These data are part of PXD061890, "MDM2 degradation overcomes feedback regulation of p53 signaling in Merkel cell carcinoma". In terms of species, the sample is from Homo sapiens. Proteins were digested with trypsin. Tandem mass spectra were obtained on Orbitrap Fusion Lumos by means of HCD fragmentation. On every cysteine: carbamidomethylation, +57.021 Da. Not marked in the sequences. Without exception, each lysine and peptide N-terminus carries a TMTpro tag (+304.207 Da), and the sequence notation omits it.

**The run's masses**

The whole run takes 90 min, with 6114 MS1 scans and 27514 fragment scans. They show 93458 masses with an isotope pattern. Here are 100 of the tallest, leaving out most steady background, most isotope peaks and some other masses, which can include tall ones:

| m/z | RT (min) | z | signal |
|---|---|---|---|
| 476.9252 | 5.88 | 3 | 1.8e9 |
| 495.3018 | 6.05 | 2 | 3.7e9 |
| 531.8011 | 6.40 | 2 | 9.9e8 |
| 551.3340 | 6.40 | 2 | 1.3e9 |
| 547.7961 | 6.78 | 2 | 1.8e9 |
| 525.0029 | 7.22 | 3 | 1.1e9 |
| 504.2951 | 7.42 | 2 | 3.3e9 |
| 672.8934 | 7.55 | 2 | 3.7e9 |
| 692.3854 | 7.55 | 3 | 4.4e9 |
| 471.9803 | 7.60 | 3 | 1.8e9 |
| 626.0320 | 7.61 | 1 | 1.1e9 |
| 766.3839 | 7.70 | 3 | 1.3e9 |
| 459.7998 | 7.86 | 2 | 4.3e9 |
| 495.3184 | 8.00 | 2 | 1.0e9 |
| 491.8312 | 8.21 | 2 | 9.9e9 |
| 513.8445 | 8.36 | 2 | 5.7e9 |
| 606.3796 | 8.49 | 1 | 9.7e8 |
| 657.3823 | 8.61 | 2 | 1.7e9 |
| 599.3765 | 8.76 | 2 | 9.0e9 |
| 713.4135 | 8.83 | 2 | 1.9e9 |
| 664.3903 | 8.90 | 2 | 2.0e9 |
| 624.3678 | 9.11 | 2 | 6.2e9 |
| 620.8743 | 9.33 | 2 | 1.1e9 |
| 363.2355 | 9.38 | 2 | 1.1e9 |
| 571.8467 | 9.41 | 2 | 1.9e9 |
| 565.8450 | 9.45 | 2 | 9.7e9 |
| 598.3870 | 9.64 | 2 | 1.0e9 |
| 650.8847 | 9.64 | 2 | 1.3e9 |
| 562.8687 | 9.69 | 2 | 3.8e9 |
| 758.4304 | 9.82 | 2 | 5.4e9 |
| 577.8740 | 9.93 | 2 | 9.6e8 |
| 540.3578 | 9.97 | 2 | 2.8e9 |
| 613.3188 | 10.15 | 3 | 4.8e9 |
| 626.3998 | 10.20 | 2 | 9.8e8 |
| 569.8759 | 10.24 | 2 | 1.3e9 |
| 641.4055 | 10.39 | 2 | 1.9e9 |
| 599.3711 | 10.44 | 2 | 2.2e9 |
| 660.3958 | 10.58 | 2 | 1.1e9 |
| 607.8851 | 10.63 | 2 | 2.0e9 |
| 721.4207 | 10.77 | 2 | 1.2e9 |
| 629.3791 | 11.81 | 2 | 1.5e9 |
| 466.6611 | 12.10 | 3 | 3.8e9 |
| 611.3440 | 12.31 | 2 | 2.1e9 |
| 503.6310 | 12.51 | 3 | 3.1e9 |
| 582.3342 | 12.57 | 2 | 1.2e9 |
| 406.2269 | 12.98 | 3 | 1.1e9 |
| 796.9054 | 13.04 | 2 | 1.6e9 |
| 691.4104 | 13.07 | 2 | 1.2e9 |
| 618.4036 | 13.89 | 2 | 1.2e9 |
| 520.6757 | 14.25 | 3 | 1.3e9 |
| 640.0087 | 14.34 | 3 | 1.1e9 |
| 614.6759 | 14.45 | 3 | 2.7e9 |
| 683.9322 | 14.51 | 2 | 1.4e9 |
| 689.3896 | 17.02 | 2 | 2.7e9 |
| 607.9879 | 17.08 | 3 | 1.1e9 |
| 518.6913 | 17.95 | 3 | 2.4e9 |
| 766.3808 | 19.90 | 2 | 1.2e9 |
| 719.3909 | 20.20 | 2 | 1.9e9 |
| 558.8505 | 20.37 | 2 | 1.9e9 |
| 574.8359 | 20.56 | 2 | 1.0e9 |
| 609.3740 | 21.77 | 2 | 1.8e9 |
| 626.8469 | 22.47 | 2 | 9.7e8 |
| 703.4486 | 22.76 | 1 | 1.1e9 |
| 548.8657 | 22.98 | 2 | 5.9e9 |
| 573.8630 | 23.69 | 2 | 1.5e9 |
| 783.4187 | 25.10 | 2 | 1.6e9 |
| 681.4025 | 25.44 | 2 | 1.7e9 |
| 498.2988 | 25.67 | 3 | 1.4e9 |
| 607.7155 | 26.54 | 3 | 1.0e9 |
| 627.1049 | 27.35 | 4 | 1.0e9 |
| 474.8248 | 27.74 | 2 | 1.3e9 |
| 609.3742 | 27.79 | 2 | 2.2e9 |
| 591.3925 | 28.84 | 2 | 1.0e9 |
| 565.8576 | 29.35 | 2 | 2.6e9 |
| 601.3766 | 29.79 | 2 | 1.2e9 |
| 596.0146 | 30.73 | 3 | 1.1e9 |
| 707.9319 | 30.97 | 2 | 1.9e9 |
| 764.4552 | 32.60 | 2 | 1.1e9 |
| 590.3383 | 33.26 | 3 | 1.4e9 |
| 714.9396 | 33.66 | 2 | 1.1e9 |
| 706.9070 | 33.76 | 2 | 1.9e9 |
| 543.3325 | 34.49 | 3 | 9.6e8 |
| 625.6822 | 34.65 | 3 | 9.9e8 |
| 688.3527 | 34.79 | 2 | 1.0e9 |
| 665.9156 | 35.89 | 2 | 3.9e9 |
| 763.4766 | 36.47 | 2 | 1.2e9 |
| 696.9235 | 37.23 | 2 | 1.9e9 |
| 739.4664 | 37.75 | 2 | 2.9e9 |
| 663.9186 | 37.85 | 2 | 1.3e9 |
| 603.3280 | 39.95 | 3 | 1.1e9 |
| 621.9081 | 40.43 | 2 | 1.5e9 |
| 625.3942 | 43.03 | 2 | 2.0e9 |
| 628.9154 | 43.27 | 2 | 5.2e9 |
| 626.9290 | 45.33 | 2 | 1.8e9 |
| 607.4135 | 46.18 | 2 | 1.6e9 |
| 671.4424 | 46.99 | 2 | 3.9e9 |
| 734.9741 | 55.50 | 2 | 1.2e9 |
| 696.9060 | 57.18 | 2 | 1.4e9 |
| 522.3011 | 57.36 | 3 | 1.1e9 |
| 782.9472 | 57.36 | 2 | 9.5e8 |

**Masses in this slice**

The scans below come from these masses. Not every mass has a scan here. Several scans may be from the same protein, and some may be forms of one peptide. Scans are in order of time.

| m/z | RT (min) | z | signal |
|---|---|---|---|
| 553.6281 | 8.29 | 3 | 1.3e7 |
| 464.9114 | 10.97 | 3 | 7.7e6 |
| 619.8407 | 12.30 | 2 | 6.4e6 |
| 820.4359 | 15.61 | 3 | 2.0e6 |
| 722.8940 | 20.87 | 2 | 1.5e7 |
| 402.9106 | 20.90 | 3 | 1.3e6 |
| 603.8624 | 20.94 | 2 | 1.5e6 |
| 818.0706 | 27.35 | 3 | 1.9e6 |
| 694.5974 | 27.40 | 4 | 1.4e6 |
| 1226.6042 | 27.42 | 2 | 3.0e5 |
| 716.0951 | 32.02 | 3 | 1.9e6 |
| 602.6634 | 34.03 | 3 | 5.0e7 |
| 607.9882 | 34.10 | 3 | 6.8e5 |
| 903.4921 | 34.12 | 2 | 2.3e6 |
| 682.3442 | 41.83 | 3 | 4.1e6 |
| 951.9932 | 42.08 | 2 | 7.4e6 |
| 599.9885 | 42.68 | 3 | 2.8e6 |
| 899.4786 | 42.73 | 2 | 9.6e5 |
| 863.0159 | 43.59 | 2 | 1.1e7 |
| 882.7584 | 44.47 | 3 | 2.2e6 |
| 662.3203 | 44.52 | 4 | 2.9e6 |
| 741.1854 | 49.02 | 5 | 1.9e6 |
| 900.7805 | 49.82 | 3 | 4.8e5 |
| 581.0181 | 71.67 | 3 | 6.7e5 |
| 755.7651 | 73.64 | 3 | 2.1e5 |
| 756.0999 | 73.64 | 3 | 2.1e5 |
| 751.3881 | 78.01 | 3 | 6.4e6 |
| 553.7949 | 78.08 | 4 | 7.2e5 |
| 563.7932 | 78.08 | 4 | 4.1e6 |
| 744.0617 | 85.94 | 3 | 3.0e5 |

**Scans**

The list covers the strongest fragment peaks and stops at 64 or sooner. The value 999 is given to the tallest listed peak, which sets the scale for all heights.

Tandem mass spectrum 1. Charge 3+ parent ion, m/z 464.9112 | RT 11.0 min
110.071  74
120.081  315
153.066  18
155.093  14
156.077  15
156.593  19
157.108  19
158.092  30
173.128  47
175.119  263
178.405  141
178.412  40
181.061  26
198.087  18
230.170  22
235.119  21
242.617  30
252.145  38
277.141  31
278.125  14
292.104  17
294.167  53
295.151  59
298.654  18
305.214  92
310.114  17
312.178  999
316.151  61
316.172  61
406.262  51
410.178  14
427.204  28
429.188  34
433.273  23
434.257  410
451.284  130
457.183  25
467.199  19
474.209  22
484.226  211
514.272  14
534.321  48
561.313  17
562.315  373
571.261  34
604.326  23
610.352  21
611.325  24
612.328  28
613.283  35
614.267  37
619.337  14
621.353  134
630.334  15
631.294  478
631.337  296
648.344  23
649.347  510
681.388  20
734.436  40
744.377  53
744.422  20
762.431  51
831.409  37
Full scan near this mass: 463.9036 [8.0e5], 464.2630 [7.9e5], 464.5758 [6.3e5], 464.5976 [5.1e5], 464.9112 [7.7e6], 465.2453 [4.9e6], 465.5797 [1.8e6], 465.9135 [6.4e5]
Ions assigned: {"y1": 175.12, "y2": 312.18, "y2^2+": 156.59, "y3": 427.20, "y4": 484.23, "y4^2+": 242.62, "y5": 631.29, "y5^2+": 316.15, "y6": 744.38, "y7": 831.41, "b1": 434.26, "b2": 562.32, "b3": 649.35, "b4": 762.43, "y1-H2O": 157.11, "y1-NH3": 158.09, "y2-H2O": 294.17, "y2-NH3": 295.15, "y3-NH3": 410.18, "y4-NH3": 467.20, "y5-H2O": 613.28, "y5-NH3": 614.27, "b3-H2O": 631.34, "b4-H2O": 744.42, "a1": 406.26, "a2": 534.32, "a3": 621.35, "a4": 734.44, "internal-GDH": 310.11, "internal-FGDH": 457.18, "imm(H)": 110.07, "imm(F)": 120.08, "cleaved tag": 305.21}
Sequences that fit:
1. EQSIFGDHR [high, 99%]
Probably mixed in: FASAVPHTTR, charge 3, m/z 464.26; its peaks: y4 514.27, b3 610.35, y5 611.33, b4 681.39

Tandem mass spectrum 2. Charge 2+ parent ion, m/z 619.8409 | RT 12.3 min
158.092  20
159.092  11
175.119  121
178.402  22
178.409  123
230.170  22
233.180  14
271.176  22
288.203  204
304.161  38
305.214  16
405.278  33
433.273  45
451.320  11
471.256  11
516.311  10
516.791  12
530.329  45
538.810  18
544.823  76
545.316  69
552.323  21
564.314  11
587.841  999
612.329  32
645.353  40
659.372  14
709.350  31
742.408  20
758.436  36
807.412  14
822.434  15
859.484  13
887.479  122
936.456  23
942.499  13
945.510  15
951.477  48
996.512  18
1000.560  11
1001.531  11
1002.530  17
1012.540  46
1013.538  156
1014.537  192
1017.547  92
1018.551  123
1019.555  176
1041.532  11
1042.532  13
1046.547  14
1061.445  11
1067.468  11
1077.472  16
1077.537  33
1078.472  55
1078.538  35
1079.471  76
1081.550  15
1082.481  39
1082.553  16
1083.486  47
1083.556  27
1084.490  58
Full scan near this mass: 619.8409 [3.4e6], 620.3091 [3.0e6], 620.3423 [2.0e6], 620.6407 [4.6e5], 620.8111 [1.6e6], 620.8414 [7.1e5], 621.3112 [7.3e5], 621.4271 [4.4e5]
Ions assigned: {"y1": 175.12, "y2": 288.20, "y4": 530.33, "y5": 659.37, "b1": 433.27, "b3": 709.35, "b4": 822.43, "b5": 951.48, "y1-NH3": 158.09, "y2-NH3": 271.18, "y6-CH4SO": 742.41, "b2-CH4SO": 516.31, "b3-CH4SO": 645.35, "b4-CH4SO": 758.44, "b5-CH4SO": 887.48, "b6-CH4SO": 1000.56, "b6-H2O": 1046.55, "a1": 405.28, "parent-CH4SO^2+": 587.84, "cleaved tag": 305.21}
Sequences that fit:
1. QM[Oxidation]ELEIR [fairly high, 85%]

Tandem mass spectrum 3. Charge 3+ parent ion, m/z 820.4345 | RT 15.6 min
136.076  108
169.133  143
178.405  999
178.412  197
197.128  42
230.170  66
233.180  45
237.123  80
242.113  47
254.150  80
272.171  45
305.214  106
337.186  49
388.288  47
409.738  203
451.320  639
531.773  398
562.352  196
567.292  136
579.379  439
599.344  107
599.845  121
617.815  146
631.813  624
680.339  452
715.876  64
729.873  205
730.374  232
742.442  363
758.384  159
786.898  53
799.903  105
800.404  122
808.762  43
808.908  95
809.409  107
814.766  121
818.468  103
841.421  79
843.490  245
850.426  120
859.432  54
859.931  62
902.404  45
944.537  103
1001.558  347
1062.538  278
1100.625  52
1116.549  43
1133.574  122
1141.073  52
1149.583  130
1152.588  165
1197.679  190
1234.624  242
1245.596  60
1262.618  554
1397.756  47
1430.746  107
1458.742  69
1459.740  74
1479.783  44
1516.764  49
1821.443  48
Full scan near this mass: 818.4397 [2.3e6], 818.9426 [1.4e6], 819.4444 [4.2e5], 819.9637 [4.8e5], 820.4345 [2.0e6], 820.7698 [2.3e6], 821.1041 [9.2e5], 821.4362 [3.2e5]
Ions assigned: {"y1": 451.32, "y2": 579.38, "y3": 742.44, "y4": 843.49, "y5": 944.54, "y6": 1001.56, "y7": 1100.63, "y8": 1197.68, "y8^2+": 599.34, "y10": 1397.76, "b4": 818.47, "b4^2+": 409.74, "b6": 1062.54, "b6^2+": 531.77, "b7": 1133.57, "b7^2+": 567.29, "b8": 1262.62, "b8^2+": 631.81, "b9^2+": 680.34, "b10": 1458.74, "b10^2+": 729.87, "b11^2+": 758.38, "b12^2+": 808.91, "b13^2+": 859.43, "y2-NH3": 562.35, "b7-NH3": 1116.55, "b8-NH3": 1245.60, "b12-H2O^2+": 799.90, "b13-H2O^2+": 850.43, "a8": 1234.62, "a10": 1430.75, "parent-NH3^3+": 814.77, "internal-PV-CO": 169.13, "internal-PV": 197.13, "internal-PVG": 254.15, "imm(Y)": 136.08, "cleaved tag": 305.21, "y8^2+ isotope": 599.85, "b10^2+ isotope": 730.37, "b12-H2O^2+ isotope": 800.40, "b12^2+ isotope": 809.41, "b13^2+ isotope": 859.93, "b10 isotope": 1459.74}
Sequences that fit:
1. LREDEN[Deamidated]AEPVGTTYQK [high, 98%]

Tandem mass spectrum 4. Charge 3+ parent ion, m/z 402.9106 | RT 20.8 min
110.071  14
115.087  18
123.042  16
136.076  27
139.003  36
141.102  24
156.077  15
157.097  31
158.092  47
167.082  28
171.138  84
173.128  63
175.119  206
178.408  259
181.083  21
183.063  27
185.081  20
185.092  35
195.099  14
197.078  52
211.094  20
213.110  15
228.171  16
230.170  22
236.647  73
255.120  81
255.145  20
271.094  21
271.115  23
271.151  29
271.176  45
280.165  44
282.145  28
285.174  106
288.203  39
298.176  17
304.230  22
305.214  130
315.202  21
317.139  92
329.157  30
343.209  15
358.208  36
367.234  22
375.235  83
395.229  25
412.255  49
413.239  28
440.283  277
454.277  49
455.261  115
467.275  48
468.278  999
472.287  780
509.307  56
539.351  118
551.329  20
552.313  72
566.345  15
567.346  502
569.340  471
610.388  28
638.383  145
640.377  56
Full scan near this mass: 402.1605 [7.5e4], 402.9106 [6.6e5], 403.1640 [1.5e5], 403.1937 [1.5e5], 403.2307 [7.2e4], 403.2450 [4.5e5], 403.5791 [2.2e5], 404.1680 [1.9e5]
Ions assigned: {"y1": 175.12, "y2": 288.20, "y3": 375.24, "y4": 472.29, "y4^2+": 236.65, "y5": 569.34, "y5^2+": 285.17, "y6": 640.38, "b1": 468.28, "b2": 567.35, "b3": 638.38, "y1-NH3": 158.09, "y2-NH3": 271.18, "y3-NH3": 358.21, "y4-H2O": 454.28, "y4-NH3": 455.26, "y5-H2O": 551.33, "y5-NH3": 552.31, "a1": 440.28, "a2": 539.35, "a3": 610.39, "internal-PS-CO": 157.10, "internal-PS-H2O": 167.08, "internal-PS": 185.09, "internal-PSL-H2O": 280.17, "internal-PPS": 282.15, "internal-PSL": 298.18, "internal-PPSL": 395.23, "imm(Y)": 136.08, "cleaved tag": 305.21}
Sequences that fit:
1. YVAPPSLR [high, 99%]

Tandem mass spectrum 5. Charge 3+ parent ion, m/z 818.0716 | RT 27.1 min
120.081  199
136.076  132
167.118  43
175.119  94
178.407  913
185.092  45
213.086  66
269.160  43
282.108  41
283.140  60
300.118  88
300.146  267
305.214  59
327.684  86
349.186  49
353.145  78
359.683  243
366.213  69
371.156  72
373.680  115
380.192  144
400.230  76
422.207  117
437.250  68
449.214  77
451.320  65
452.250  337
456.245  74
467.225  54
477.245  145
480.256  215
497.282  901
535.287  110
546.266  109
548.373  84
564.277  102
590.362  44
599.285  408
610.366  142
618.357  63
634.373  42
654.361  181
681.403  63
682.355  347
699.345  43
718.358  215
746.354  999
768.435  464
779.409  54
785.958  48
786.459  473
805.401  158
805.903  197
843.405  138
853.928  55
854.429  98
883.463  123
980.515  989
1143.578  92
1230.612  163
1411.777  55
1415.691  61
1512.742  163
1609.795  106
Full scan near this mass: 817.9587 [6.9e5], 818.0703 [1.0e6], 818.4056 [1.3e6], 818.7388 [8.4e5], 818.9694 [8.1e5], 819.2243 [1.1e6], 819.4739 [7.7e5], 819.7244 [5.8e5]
Ions assigned: {"y1": 175.12, "y3": 400.23, "y4": 497.28, "y5": 610.37, "y6": 681.40, "y7": 768.44, "y8": 883.46, "y9": 980.52, "y10": 1143.58, "y11": 1230.61, "y13": 1415.69, "y14": 1512.74, "y15": 1609.80, "y15^2+": 805.40, "y16^2+": 853.93, "b1": 452.25, "b2": 599.29, "b3": 746.35, "b4": 843.41, "y4-NH3": 480.26, "y13-H2O^2+": 699.35, "b2-CH4SO": 535.29, "b3-CH4SO": 682.36, "b4-CH4SO": 779.41, "a3": 718.36, "internal-PD-CO": 185.09, "internal-PD": 213.09, "internal-PDS-H2O": 282.11, "internal-PGQ": 283.14, "internal-PDS": 300.12, "internal-PPPG": 349.19, "internal-PDSA": 371.16, "internal-PPGQ": 380.19, "internal-PPGQS": 467.23, "internal-PPPGQ": 477.25, "internal-PPPGQS": 564.28, "imm(F)": 120.08, "imm(Y)": 136.08, "cleaved tag": 305.21, "y15^2+ isotope": 805.90, "y16^2+ isotope": 854.43}
Sequences that fit:
1. M[Oxidation]M[Oxidation]FPPPGQSYPDSALPPQR [high, 99%]

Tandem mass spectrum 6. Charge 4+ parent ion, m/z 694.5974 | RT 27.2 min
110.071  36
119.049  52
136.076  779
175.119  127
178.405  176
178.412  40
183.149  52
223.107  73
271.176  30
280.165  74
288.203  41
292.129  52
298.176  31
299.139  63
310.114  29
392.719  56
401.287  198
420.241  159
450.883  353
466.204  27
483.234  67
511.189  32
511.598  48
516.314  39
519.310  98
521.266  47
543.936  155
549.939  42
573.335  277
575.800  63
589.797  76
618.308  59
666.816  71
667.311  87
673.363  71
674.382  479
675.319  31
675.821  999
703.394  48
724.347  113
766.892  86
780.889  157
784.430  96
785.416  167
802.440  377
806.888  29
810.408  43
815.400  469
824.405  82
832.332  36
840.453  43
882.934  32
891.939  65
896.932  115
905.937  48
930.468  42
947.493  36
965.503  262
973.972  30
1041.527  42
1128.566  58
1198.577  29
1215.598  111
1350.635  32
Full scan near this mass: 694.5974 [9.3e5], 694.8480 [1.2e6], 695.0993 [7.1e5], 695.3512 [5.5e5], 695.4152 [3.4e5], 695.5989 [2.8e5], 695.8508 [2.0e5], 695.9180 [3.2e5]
Ions assigned: {"y1": 175.12, "y2": 288.20, "y3": 401.29, "y4": 516.31, "y5": 573.34, "y6": 674.38, "y7": 802.44, "y8": 965.50, "y9": 1128.57, "y10": 1215.60, "b1": 420.24, "b2": 519.31, "b4": 703.39, "b5": 840.45, "b7": 1041.53, "b7^2+": 521.27, "b8^2+": 589.80, "b9^2+": 618.31, "b10": 1350.64, "b10^2+": 675.82, "b10^3+": 450.88, "b11^2+": 724.35, "b11^3+": 483.23, "b12^2+": 780.89, "b13^2+": 824.41, "b13^3+": 549.94, "b14^2+": 905.94, "y2-NH3": 271.18, "y7-H2O": 784.43, "y7-NH3": 785.42, "y7-H2O^2+": 392.72, "y8-H2O": 947.49, "y10-NH3": 1198.58, "b10-H2O^2+": 666.82, "b10-NH3^2+": 667.31, "b13-H2O^2+": 815.40, "b14-H2O^2+": 896.93, "internal-PLS-H2O": 280.17, "internal-YQ": 292.13, "internal-PLS": 298.18, "internal-HGD": 310.11, "imm(H)": 110.07, "imm(Y)": 136.08}
Sequences that fit:
1. DVPSHSNHGDPLSYYQTGDIIR [high, 99%]

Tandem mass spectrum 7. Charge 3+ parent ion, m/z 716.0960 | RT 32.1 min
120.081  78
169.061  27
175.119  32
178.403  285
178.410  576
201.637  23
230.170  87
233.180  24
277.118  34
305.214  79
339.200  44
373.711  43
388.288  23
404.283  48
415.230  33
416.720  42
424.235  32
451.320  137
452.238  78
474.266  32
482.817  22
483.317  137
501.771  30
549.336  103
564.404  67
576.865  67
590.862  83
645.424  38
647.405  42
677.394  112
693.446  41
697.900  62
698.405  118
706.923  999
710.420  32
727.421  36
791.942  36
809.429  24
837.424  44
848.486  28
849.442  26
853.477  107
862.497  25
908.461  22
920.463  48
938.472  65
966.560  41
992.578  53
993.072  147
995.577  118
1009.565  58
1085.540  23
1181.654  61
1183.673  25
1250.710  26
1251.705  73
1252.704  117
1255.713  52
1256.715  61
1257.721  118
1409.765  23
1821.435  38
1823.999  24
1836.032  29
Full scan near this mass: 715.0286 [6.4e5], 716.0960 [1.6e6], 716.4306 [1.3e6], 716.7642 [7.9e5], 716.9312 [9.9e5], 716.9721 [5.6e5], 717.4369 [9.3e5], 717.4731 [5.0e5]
Ions assigned: {"y1": 451.32, "y2": 564.40, "y3": 693.45, "y4": 853.48, "y5": 966.56, "y7": 1181.65, "y9": 1409.77, "b3^2+": 483.32, "b5^2+": 590.86, "b6^2+": 647.41, "b7^2+": 727.42, "b8^2+": 791.94, "b9^2+": 848.49, "parent-NH3^3+": 710.42, "cleaved tag": 305.21}
Sequences that fit:
1. KLDSQICELK [high, 99%]

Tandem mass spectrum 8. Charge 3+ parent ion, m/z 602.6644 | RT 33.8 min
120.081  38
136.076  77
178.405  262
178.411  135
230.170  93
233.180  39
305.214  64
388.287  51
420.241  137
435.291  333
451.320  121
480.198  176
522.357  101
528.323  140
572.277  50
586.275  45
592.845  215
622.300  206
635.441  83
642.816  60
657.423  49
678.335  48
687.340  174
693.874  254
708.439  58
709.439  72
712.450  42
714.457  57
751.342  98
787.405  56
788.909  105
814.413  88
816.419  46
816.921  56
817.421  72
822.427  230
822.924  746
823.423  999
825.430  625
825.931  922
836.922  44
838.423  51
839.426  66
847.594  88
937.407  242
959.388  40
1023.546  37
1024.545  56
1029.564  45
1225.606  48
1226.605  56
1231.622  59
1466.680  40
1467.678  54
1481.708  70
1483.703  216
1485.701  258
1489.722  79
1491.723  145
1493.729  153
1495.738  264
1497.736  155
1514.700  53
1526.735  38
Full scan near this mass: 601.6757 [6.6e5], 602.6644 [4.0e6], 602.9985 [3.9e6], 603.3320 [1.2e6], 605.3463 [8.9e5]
Ions assigned: {"y1": 451.32, "y2": 522.36, "y3": 635.44, "y5": 847.59, "y7^2+": 528.32, "y8^2+": 592.85, "y10^2+": 693.87, "b1": 420.24, "b3": 622.30, "b4": 751.34, "b6": 959.39, "cleaved tag": 305.21}
Sequences that fit:
1. DSDEADLVLAK and a sodium ion in place of a proton (+21.982 Da), position not fixed by the fragments [fairly high, 90%]

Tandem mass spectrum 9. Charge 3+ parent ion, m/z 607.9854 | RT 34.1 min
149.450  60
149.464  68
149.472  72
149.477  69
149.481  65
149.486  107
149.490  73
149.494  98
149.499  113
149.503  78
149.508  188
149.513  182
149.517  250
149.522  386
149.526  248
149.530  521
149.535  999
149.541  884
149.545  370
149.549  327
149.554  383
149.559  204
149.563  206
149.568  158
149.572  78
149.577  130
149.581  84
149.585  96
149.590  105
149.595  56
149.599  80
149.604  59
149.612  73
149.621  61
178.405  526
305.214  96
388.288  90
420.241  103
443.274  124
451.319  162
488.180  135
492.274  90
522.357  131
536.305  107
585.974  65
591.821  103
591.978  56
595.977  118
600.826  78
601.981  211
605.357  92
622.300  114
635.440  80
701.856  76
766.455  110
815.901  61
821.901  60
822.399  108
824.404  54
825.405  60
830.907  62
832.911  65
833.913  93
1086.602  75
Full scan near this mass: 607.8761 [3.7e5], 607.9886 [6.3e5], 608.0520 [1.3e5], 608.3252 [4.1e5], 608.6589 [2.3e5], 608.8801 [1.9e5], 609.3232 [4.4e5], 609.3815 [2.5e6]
Ions assigned: {"y1": 451.32, "y2": 522.36, "y3": 635.44, "y7^2+": 536.31, "y8^2+": 600.83, "y10^2+": 701.86, "b1": 420.24, "b3": 622.30, "y6-NH3^2+": 492.27, "y8-H2O^2+": 591.82, "parent-H2O^3+": 601.98, "cleaved tag": 305.21}
Sequences that fit:
1. DSDEADLVLAK with a calcium ion in place of two protons (+37.947 Da); the site is not settled [low, 40%]

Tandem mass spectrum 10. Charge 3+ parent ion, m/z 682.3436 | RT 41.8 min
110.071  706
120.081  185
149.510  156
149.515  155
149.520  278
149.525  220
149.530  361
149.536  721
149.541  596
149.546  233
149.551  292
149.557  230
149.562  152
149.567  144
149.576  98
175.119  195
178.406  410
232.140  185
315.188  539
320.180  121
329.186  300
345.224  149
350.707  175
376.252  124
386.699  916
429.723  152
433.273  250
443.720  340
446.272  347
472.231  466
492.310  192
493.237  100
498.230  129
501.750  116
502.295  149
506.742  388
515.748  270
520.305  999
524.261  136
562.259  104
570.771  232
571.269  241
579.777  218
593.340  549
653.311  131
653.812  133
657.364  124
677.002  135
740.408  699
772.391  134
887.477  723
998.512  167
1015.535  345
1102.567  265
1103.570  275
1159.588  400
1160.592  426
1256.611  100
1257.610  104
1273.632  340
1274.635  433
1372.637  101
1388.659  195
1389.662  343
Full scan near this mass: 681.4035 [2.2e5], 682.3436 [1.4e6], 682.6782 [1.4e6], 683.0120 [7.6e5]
Ions assigned: {"y1": 175.12, "y2": 232.14, "y3": 345.22, "y4": 446.27, "y5": 593.34, "y6": 740.41, "y7": 887.48, "y8": 1015.54, "y9": 1102.57, "y10": 1159.59, "y11": 1273.63, "y12": 1388.66, "b1": 376.25, "b2": 433.27, "b3": 520.31, "b4": 657.36, "b4^2+": 329.19, "b5": 772.39, "b5^2+": 386.70, "b6^2+": 443.72, "b7^2+": 472.23, "b8^2+": 515.75, "b9^2+": 579.78, "b10^2+": 653.31, "y8-NH3": 998.51, "y11-NH3": 1256.61, "b3-H2O": 502.30, "b4-H2O^2+": 320.18, "b8-H2O^2+": 506.74, "b9-H2O^2+": 570.77, "b9-NH3^2+": 571.27, "a3": 492.31, "imm(H)": 110.07, "imm(F)": 120.08, "b10^2+ isotope": 653.81, "y9 isotope": 1103.57, "y10 isotope": 1160.59, "y11-NH3 isotope": 1257.61, "y11 isotope": 1274.64}
Sequences that fit:
1. AGSHDNGSQFFFTLGR [high, 99%]

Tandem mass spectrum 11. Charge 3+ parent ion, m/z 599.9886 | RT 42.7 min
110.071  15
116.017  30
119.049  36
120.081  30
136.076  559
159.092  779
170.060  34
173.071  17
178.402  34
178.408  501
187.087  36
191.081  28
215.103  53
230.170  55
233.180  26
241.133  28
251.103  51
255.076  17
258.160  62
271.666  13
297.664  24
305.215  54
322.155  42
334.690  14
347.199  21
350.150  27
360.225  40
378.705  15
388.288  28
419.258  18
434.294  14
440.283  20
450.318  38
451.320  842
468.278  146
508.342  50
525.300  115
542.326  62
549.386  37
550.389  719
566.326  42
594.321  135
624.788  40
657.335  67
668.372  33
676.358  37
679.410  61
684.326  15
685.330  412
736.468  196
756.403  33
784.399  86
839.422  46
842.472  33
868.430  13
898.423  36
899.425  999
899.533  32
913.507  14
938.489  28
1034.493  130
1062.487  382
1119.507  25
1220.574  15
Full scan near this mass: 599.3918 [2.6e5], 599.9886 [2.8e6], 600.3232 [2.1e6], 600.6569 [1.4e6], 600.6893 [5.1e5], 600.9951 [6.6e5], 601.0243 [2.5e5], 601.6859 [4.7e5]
Ions assigned: {"y1": 451.32, "y2": 550.39, "y3": 736.47, "y4": 899.53, "b1": 468.28, "b2": 525.30, "b3": 685.33, "b4": 784.40, "b5": 899.43, "b6": 1062.49, "y1-NH3": 434.29, "y3-NH3^2+": 360.23, "a1": 440.28, "a3": 657.34, "a4": 756.40, "a6": 1034.49, "internal-VD": 215.10, "internal-YW-CO": 322.16, "internal-YW": 350.15, "imm(Y)": 136.08, "imm(W)": 159.09, "cleaved tag": 305.22}
Sequences that fit:
1. YGCVDYWVK [high, 99%]

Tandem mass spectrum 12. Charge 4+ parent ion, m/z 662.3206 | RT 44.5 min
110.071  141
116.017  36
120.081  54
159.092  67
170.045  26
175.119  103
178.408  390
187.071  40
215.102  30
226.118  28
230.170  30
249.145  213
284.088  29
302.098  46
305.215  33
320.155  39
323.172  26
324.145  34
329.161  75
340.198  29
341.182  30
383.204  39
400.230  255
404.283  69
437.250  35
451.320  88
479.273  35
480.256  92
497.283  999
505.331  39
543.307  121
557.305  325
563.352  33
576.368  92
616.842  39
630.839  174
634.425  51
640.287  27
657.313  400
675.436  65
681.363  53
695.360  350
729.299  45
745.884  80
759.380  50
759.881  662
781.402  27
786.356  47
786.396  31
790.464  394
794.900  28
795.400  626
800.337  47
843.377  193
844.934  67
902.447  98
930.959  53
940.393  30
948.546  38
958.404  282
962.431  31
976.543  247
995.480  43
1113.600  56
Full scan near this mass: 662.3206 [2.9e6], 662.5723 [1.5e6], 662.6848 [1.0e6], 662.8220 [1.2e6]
Ions assigned: {"y1": 175.12, "y3": 400.23, "y4": 497.28, "y4^2+": 249.15, "y5": 657.31, "y5^2+": 329.16, "y6": 786.36, "y7": 843.38, "y8": 958.40, "b1": 404.28, "b2": 505.33, "b3": 576.37, "b4": 675.44, "b5": 790.46, "b6": 976.54, "b7": 1113.60, "b7^2+": 557.31, "b8^2+": 630.84, "b9^2+": 695.36, "b10^2+": 759.88, "b11^2+": 795.40, "b12^2+": 844.93, "b13^2+": 902.45, "b14^2+": 930.96, "b15^2+": 995.48, "y3-NH3": 383.20, "y4-H2O": 479.27, "y4-NH3": 480.26, "y5-NH3": 640.29, "y8-H2O": 940.39, "b11-H2O^2+": 786.40, "a6": 948.55, "internal-GE": 187.07, "internal-VD": 215.10, "internal-PQ": 226.12, "internal-DGE-H2O": 284.09, "internal-DGE": 302.10, "internal-PPQ": 323.17, "internal-WH": 324.15, "imm(H)": 110.07, "imm(F)": 120.08, "imm(W)": 159.09, "cleaved tag": 305.22}
Sequences that fit:
1. VTAVDWHFEEAVDGECPPQR [high, 99%]

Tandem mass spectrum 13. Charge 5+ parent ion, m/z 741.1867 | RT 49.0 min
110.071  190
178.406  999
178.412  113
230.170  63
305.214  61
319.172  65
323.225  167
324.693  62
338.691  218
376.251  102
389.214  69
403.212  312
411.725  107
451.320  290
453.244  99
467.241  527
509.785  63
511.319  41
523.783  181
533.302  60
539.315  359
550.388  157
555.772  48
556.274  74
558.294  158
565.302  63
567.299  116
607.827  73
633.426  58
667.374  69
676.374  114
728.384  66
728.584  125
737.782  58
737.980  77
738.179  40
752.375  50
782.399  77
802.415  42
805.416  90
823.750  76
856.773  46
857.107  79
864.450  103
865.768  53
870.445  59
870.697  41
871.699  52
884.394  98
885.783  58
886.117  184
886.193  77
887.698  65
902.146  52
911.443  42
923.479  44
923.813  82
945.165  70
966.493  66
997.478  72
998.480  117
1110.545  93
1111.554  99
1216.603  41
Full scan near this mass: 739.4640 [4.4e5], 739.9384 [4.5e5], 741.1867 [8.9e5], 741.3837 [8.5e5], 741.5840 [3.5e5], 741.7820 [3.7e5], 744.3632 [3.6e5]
Ions assigned: none made
Sequences that fit: unassigned

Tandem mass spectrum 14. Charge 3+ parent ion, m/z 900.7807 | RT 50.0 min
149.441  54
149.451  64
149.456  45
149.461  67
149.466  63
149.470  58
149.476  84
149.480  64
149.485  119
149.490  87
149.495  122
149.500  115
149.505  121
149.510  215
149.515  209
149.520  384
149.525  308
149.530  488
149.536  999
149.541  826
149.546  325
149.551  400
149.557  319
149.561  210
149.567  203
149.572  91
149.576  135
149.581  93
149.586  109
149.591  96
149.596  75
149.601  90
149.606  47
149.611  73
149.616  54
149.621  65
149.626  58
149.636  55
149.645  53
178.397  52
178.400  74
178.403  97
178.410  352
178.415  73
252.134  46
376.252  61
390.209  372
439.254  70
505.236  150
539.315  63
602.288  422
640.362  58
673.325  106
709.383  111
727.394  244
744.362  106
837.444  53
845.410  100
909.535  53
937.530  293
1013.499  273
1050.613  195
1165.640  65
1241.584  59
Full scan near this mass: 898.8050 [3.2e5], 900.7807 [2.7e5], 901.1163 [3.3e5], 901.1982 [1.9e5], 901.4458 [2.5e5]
Ions assigned: {"y3": 390.21, "y4": 505.24, "y5": 602.29, "y6": 673.33, "y7": 744.36, "y8": 845.41, "y10": 1013.50, "y12": 1241.58, "b1": 376.25, "b2": 539.32, "b3": 640.36, "b4": 727.39, "b6": 937.53, "b7": 1050.61, "b8": 1165.64, "b4-H2O": 709.38, "a6": 909.54, "internal-PLID": 439.25}
Sequences that fit:
1. AYTSPLIDM[Oxidation]FNNPATAAPN[Deamidated]SQR [high, 99%]

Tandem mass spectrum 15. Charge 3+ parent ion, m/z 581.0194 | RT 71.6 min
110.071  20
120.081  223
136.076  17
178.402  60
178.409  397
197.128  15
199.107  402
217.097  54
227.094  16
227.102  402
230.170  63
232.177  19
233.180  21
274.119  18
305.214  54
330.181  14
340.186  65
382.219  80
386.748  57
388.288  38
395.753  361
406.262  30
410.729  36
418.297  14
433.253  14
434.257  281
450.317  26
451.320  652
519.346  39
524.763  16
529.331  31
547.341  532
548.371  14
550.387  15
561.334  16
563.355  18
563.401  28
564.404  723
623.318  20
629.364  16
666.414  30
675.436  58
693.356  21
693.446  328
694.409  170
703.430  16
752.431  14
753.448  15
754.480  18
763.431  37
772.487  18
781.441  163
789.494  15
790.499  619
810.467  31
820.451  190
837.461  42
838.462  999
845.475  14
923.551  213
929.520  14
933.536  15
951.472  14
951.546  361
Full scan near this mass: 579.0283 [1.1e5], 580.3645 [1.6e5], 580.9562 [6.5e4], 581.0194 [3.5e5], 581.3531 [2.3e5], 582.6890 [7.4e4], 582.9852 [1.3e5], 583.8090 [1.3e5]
Ions assigned: {"y1": 451.32, "y2": 564.40, "y3": 693.45, "y4": 790.50, "y4^2+": 395.75, "b1": 434.26, "b2": 547.34, "b3": 694.41, "b4": 781.44, "b5": 838.46, "b6": 951.55, "y3-H2O": 675.44, "y4-H2O": 772.49, "y4-H2O^2+": 386.75, "b2-H2O": 529.33, "b4-H2O": 763.43, "b5-H2O": 820.45, "b6-H2O": 933.54, "a1": 406.26, "a2": 519.35, "a3": 666.41, "a4": 753.45, "a5": 810.47, "a6": 923.55, "internal-PE-CO": 199.11, "internal-PE": 227.10, "internal-LPE": 340.19, "imm(F)": 120.08, "cleaved tag": 305.21}
Sequences that fit:
1. EIFSGLPELK [high, 99%]

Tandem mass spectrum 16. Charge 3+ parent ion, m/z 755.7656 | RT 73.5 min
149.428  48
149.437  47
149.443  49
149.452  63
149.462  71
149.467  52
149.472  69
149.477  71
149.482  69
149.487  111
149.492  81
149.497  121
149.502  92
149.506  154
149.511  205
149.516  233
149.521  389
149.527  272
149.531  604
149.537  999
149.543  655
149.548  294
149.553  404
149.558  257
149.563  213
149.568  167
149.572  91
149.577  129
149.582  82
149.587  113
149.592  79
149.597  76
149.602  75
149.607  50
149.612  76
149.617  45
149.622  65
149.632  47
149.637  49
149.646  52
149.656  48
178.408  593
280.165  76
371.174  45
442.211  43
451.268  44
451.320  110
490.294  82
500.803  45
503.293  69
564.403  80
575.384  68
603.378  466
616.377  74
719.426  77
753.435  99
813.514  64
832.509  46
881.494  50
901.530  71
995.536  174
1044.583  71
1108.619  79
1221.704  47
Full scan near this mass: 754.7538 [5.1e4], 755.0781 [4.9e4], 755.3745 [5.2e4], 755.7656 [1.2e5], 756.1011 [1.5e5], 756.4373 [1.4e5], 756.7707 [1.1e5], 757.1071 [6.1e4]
Ions assigned: {"y5": 503.29, "y6": 616.38, "y7": 753.44, "y8": 881.49, "y9": 995.54, "y10": 1108.62, "y11": 1221.70, "b2": 490.29, "b3": 603.38, "b5": 813.51, "b7": 1044.58, "a3": 575.38}
Sequences that fit:
1. QGIPLCALINQHLSGLAR [fairly high, 90%]

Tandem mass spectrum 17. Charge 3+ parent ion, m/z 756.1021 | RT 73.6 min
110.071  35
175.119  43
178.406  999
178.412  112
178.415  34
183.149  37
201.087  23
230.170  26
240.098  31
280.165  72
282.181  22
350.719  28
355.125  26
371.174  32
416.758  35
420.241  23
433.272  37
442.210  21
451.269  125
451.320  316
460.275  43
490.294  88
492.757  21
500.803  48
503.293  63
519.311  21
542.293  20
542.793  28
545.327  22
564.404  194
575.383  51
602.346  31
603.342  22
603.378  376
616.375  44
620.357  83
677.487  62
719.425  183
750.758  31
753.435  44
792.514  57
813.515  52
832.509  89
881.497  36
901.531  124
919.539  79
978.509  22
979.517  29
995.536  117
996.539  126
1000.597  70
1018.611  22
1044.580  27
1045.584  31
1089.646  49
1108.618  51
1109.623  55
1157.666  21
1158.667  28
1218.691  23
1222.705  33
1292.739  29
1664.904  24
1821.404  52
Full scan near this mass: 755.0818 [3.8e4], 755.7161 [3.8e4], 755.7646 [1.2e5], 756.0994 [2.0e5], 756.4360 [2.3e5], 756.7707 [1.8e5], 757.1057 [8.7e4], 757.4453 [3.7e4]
Ions assigned: {"y1": 175.12, "y5": 503.29, "y6": 616.38, "y7": 753.44, "y8": 881.50, "y9": 995.54, "y10": 1108.62, "y12": 1292.74, "b1": 433.27, "b2": 490.29, "b3": 603.38, "b5": 813.52, "b7": 1044.58, "b8": 1157.67, "y9-NH3": 978.51, "y11-H2O^2+": 602.35, "a3": 575.38, "internal-PLC": 371.17, "internal-PLCA": 442.21, "imm(H)": 110.07, "y9-NH3 isotope": 979.52, "y9 isotope": 996.54, "b7 isotope": 1045.58, "y10 isotope": 1109.62, "b8 isotope": 1158.67}
Sequences that fit:
1. QGIPLCALINQHLSGLAR as its M+1 isotope [high, 99%]

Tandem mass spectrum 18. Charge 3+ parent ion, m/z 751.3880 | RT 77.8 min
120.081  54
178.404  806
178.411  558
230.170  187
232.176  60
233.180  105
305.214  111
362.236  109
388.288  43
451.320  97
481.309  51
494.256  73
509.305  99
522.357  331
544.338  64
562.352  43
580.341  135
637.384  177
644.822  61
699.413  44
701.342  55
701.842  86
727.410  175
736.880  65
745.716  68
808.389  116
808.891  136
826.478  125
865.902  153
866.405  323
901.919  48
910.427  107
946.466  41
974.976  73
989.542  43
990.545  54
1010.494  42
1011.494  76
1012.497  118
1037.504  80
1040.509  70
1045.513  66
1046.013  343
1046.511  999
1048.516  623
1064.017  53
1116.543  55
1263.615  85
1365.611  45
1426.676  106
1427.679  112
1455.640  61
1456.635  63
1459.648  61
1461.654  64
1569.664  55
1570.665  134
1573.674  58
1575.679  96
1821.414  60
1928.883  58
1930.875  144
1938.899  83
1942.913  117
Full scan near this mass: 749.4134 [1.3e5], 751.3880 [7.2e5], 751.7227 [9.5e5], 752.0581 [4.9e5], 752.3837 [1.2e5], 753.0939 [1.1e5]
Ions assigned: {"y1": 451.32, "y2": 522.36, "y3": 637.38, "y6^2+": 494.26, "y7": 1116.54, "y8": 1263.62, "y9": 1426.68, "b1": 362.24, "b2": 509.31, "b3": 580.34, "b4": 727.41, "b5": 826.48, "b6": 989.54, "a2": 481.31, "a4": 699.41, "parent-NH3^3+": 745.72, "imm(F)": 120.08, "cleaved tag": 305.21, "b6 isotope": 990.55, "y9 isotope": 1427.68}
Sequences that fit:
1. GFAFVYFENVDDAK + a sodium ion in place of a proton (+21.982 Da) (site open) [fairly high, 90%]

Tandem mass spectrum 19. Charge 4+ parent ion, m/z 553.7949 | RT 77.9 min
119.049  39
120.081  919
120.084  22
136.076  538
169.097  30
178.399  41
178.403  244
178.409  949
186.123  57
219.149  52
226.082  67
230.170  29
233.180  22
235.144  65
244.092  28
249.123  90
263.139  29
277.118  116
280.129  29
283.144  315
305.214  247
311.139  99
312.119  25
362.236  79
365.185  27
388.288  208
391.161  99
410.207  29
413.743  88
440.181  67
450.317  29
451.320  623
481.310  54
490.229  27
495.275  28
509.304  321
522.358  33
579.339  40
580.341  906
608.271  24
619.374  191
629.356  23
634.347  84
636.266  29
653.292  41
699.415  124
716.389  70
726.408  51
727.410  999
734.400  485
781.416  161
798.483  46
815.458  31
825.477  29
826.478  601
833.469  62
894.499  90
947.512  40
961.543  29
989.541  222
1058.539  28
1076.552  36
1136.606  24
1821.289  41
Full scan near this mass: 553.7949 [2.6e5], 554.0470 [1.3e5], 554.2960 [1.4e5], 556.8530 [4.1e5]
Against scan 18, this peptide measures about 39.99 Da lighter. Recurring here: scan 18's b1, b2, b3, b4, b5, b6, y1 and y2. Shifted by that mass: scan 18's y7 to 1076.55.
Ions assigned: {"y1": 451.32, "y2": 522.36, "y3": 619.37, "y4": 734.40, "y5": 833.47, "y6": 947.51, "y7": 1076.55, "b1": 362.24, "b2": 509.30, "b3": 580.34, "b4": 727.41, "b5": 826.48, "b6": 989.54, "b7": 1136.61, "y4-H2O": 716.39, "y5-H2O": 815.46, "y7-H2O": 1058.54, "a2": 481.31, "a4": 699.42, "a5": 798.48, "a6": 961.54, "internal-EN-H2O": 226.08, "internal-VY-CO": 235.14, "internal-EN": 244.09, "internal-FE-CO": 249.12, "internal-VY": 263.14, "internal-FE": 277.12, "internal-YF-CO": 283.14, "internal-YF": 311.14, "internal-VDD[Dehydrated]": 312.12, "internal-FEN": 391.16, "internal-FVY": 410.21, "internal-YFE": 440.18, "internal-FENV": 490.23, "imm(F)": 120.08, "imm(Y)": 136.08, "cleaved tag": 305.21}
Sequences that fit:
1. GFAFVYFENVDD[Dehydrated]AK [fairly high, 85%]

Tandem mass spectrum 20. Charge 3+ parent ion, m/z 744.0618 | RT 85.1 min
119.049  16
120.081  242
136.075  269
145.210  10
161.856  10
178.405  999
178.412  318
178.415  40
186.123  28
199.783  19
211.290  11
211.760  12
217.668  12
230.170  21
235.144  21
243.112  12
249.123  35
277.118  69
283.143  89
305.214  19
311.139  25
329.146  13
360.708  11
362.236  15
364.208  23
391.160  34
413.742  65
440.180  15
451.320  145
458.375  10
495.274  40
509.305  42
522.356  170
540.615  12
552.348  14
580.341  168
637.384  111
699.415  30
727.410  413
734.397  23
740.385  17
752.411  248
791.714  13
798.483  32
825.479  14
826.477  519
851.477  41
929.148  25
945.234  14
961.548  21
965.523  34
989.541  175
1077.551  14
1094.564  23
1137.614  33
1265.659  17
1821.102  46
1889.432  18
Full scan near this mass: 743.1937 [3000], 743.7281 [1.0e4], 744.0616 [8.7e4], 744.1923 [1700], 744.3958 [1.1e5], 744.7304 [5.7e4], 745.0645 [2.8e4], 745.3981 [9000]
Relative to scan 19, this peptide measures about 18.01 Da heavier. Recurring here: scan 19's b1, b2, b3, b4, b5, b6, y1 and y2. Moved by the same mass: that scan's y3 to 637.38, y4 to 752.41, y5 to 851.48, y6 to 965.52, y7 to 1094.56.
Ions assigned: {"y1": 451.32, "y2": 522.36, "y3": 637.38, "y4": 752.41, "y5": 851.48, "y6": 965.52, "y7": 1094.56, "b1": 362.24, "b2": 509.31, "b3": 580.34, "b4": 727.41, "b5": 826.48, "b6": 989.54, "b8": 1265.66, "y4-H2O": 734.40, "a3": 552.35, "a4": 699.42, "a5": 798.48, "a6": 961.55, "internal-FE-CO": 249.12, "internal-FE": 277.12, "internal-YF-CO": 283.14, "internal-YF": 311.14, "internal-NVD": 329.15, "internal-FEN": 391.16, "internal-YFE": 440.18, "imm(F)": 120.08, "imm(Y)": 136.08, "cleaved tag": 305.21}
Sequences that fit:
1. GFAFVYFENVDDAK [high, 99%]

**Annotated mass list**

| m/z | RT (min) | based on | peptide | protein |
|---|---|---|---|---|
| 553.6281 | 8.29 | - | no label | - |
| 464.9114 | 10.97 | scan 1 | EQSIFGDHR | DBN1 |
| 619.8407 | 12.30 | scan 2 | QM[Oxidation]ELEIR | - |
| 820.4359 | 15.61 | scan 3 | LREDEN[Deamidated]AEPVGTTYQK | DBN1 |
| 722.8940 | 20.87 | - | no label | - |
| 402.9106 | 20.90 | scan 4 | YVAPPSLR | CAD |
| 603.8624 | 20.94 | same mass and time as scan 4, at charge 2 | YVAPPSLR | CAD |
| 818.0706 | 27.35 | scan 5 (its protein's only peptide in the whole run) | M[Oxidation]M[Oxidation]FPPPGQSYPDSALPPQR | MIA2 (or a close relative) (rests on one peptide) |
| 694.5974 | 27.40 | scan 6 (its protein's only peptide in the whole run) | DVPSHSNHGDPLSYYQTGDIIR | TTC14 (rests on one peptide) |
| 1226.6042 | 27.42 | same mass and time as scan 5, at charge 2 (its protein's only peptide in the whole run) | M[Oxidation]M[Oxidation]FPPPGQSYPDSALPPQR | MIA2 (or a close relative) (rests on one peptide) |
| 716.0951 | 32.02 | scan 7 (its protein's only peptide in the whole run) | KLDSQICELK | CDNF (rests on one peptide) |
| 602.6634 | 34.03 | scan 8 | DSDEADLVLAK with a sodium ion in place of a proton (+21.982 Da); the site is not settled | CBX3 |
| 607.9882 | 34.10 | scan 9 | DSDEADLVLAK with a calcium ion in place of two protons (+37.947 Da) (unlocalised) (only a guess) | CBX3, if the peptide is right |
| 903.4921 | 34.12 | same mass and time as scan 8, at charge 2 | DSDEADLVLAK with a sodium ion in place of a proton (+21.982 Da); the site is not settled | CBX3 |
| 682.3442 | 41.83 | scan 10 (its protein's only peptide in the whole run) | AGSHDNGSQFFFTLGR | CWC27 (rests on one peptide) |
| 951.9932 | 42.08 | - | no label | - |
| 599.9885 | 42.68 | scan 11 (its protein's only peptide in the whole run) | YGCVDYWVK | TXNIP (rests on one peptide) |
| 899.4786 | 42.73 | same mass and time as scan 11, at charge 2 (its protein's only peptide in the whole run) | YGCVDYWVK | TXNIP (rests on one peptide) |
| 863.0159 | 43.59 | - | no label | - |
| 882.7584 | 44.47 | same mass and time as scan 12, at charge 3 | VTAVDWHFEEAVDGECPPQR | CAD |
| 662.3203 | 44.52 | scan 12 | VTAVDWHFEEAVDGECPPQR | CAD |
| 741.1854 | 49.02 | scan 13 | no label | - |
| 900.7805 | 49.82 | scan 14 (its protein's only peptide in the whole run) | AYTSPLIDM[Oxidation]FNNPATAAPN[Deamidated]SQR | BAIAP2L1 (rests on one peptide) |
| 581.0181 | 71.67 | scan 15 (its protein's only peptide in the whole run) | EIFSGLPELK | NSUN6 (rests on one peptide) |
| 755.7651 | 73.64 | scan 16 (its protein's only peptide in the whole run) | QGIPLCALINQHLSGLAR | PDCL3 (rests on one peptide) |
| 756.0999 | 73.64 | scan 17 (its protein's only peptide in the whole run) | QGIPLCALINQHLSGLAR as its M+1 isotope | PDCL3 (rests on one peptide) |
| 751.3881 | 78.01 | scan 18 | GFAFVYFENVDDAK with a sodium ion in place of a proton (+21.982 Da); the site is not settled | TRA2B |
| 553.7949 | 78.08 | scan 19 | GFAFVYFENVDD[Dehydrated]AK | TRA2B |
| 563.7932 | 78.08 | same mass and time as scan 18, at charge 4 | GFAFVYFENVDDAK with a sodium ion in place of a proton (+21.982 Da); the site is not settled | TRA2B |
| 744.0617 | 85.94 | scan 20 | GFAFVYFENVDDAK | TRA2B |

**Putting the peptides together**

- Scans 1 and 3: 2 peptides of Drebrin (DBN1, Q16643). These scans cover residues 150-165 and 253-261 of its 649 residues.
- Scans 4 and 12: 2 peptides of Multifunctional protein CAD (CAD, P27708). These scans cover residues 1359-1378 and 2103-2110 of its 2225 residues.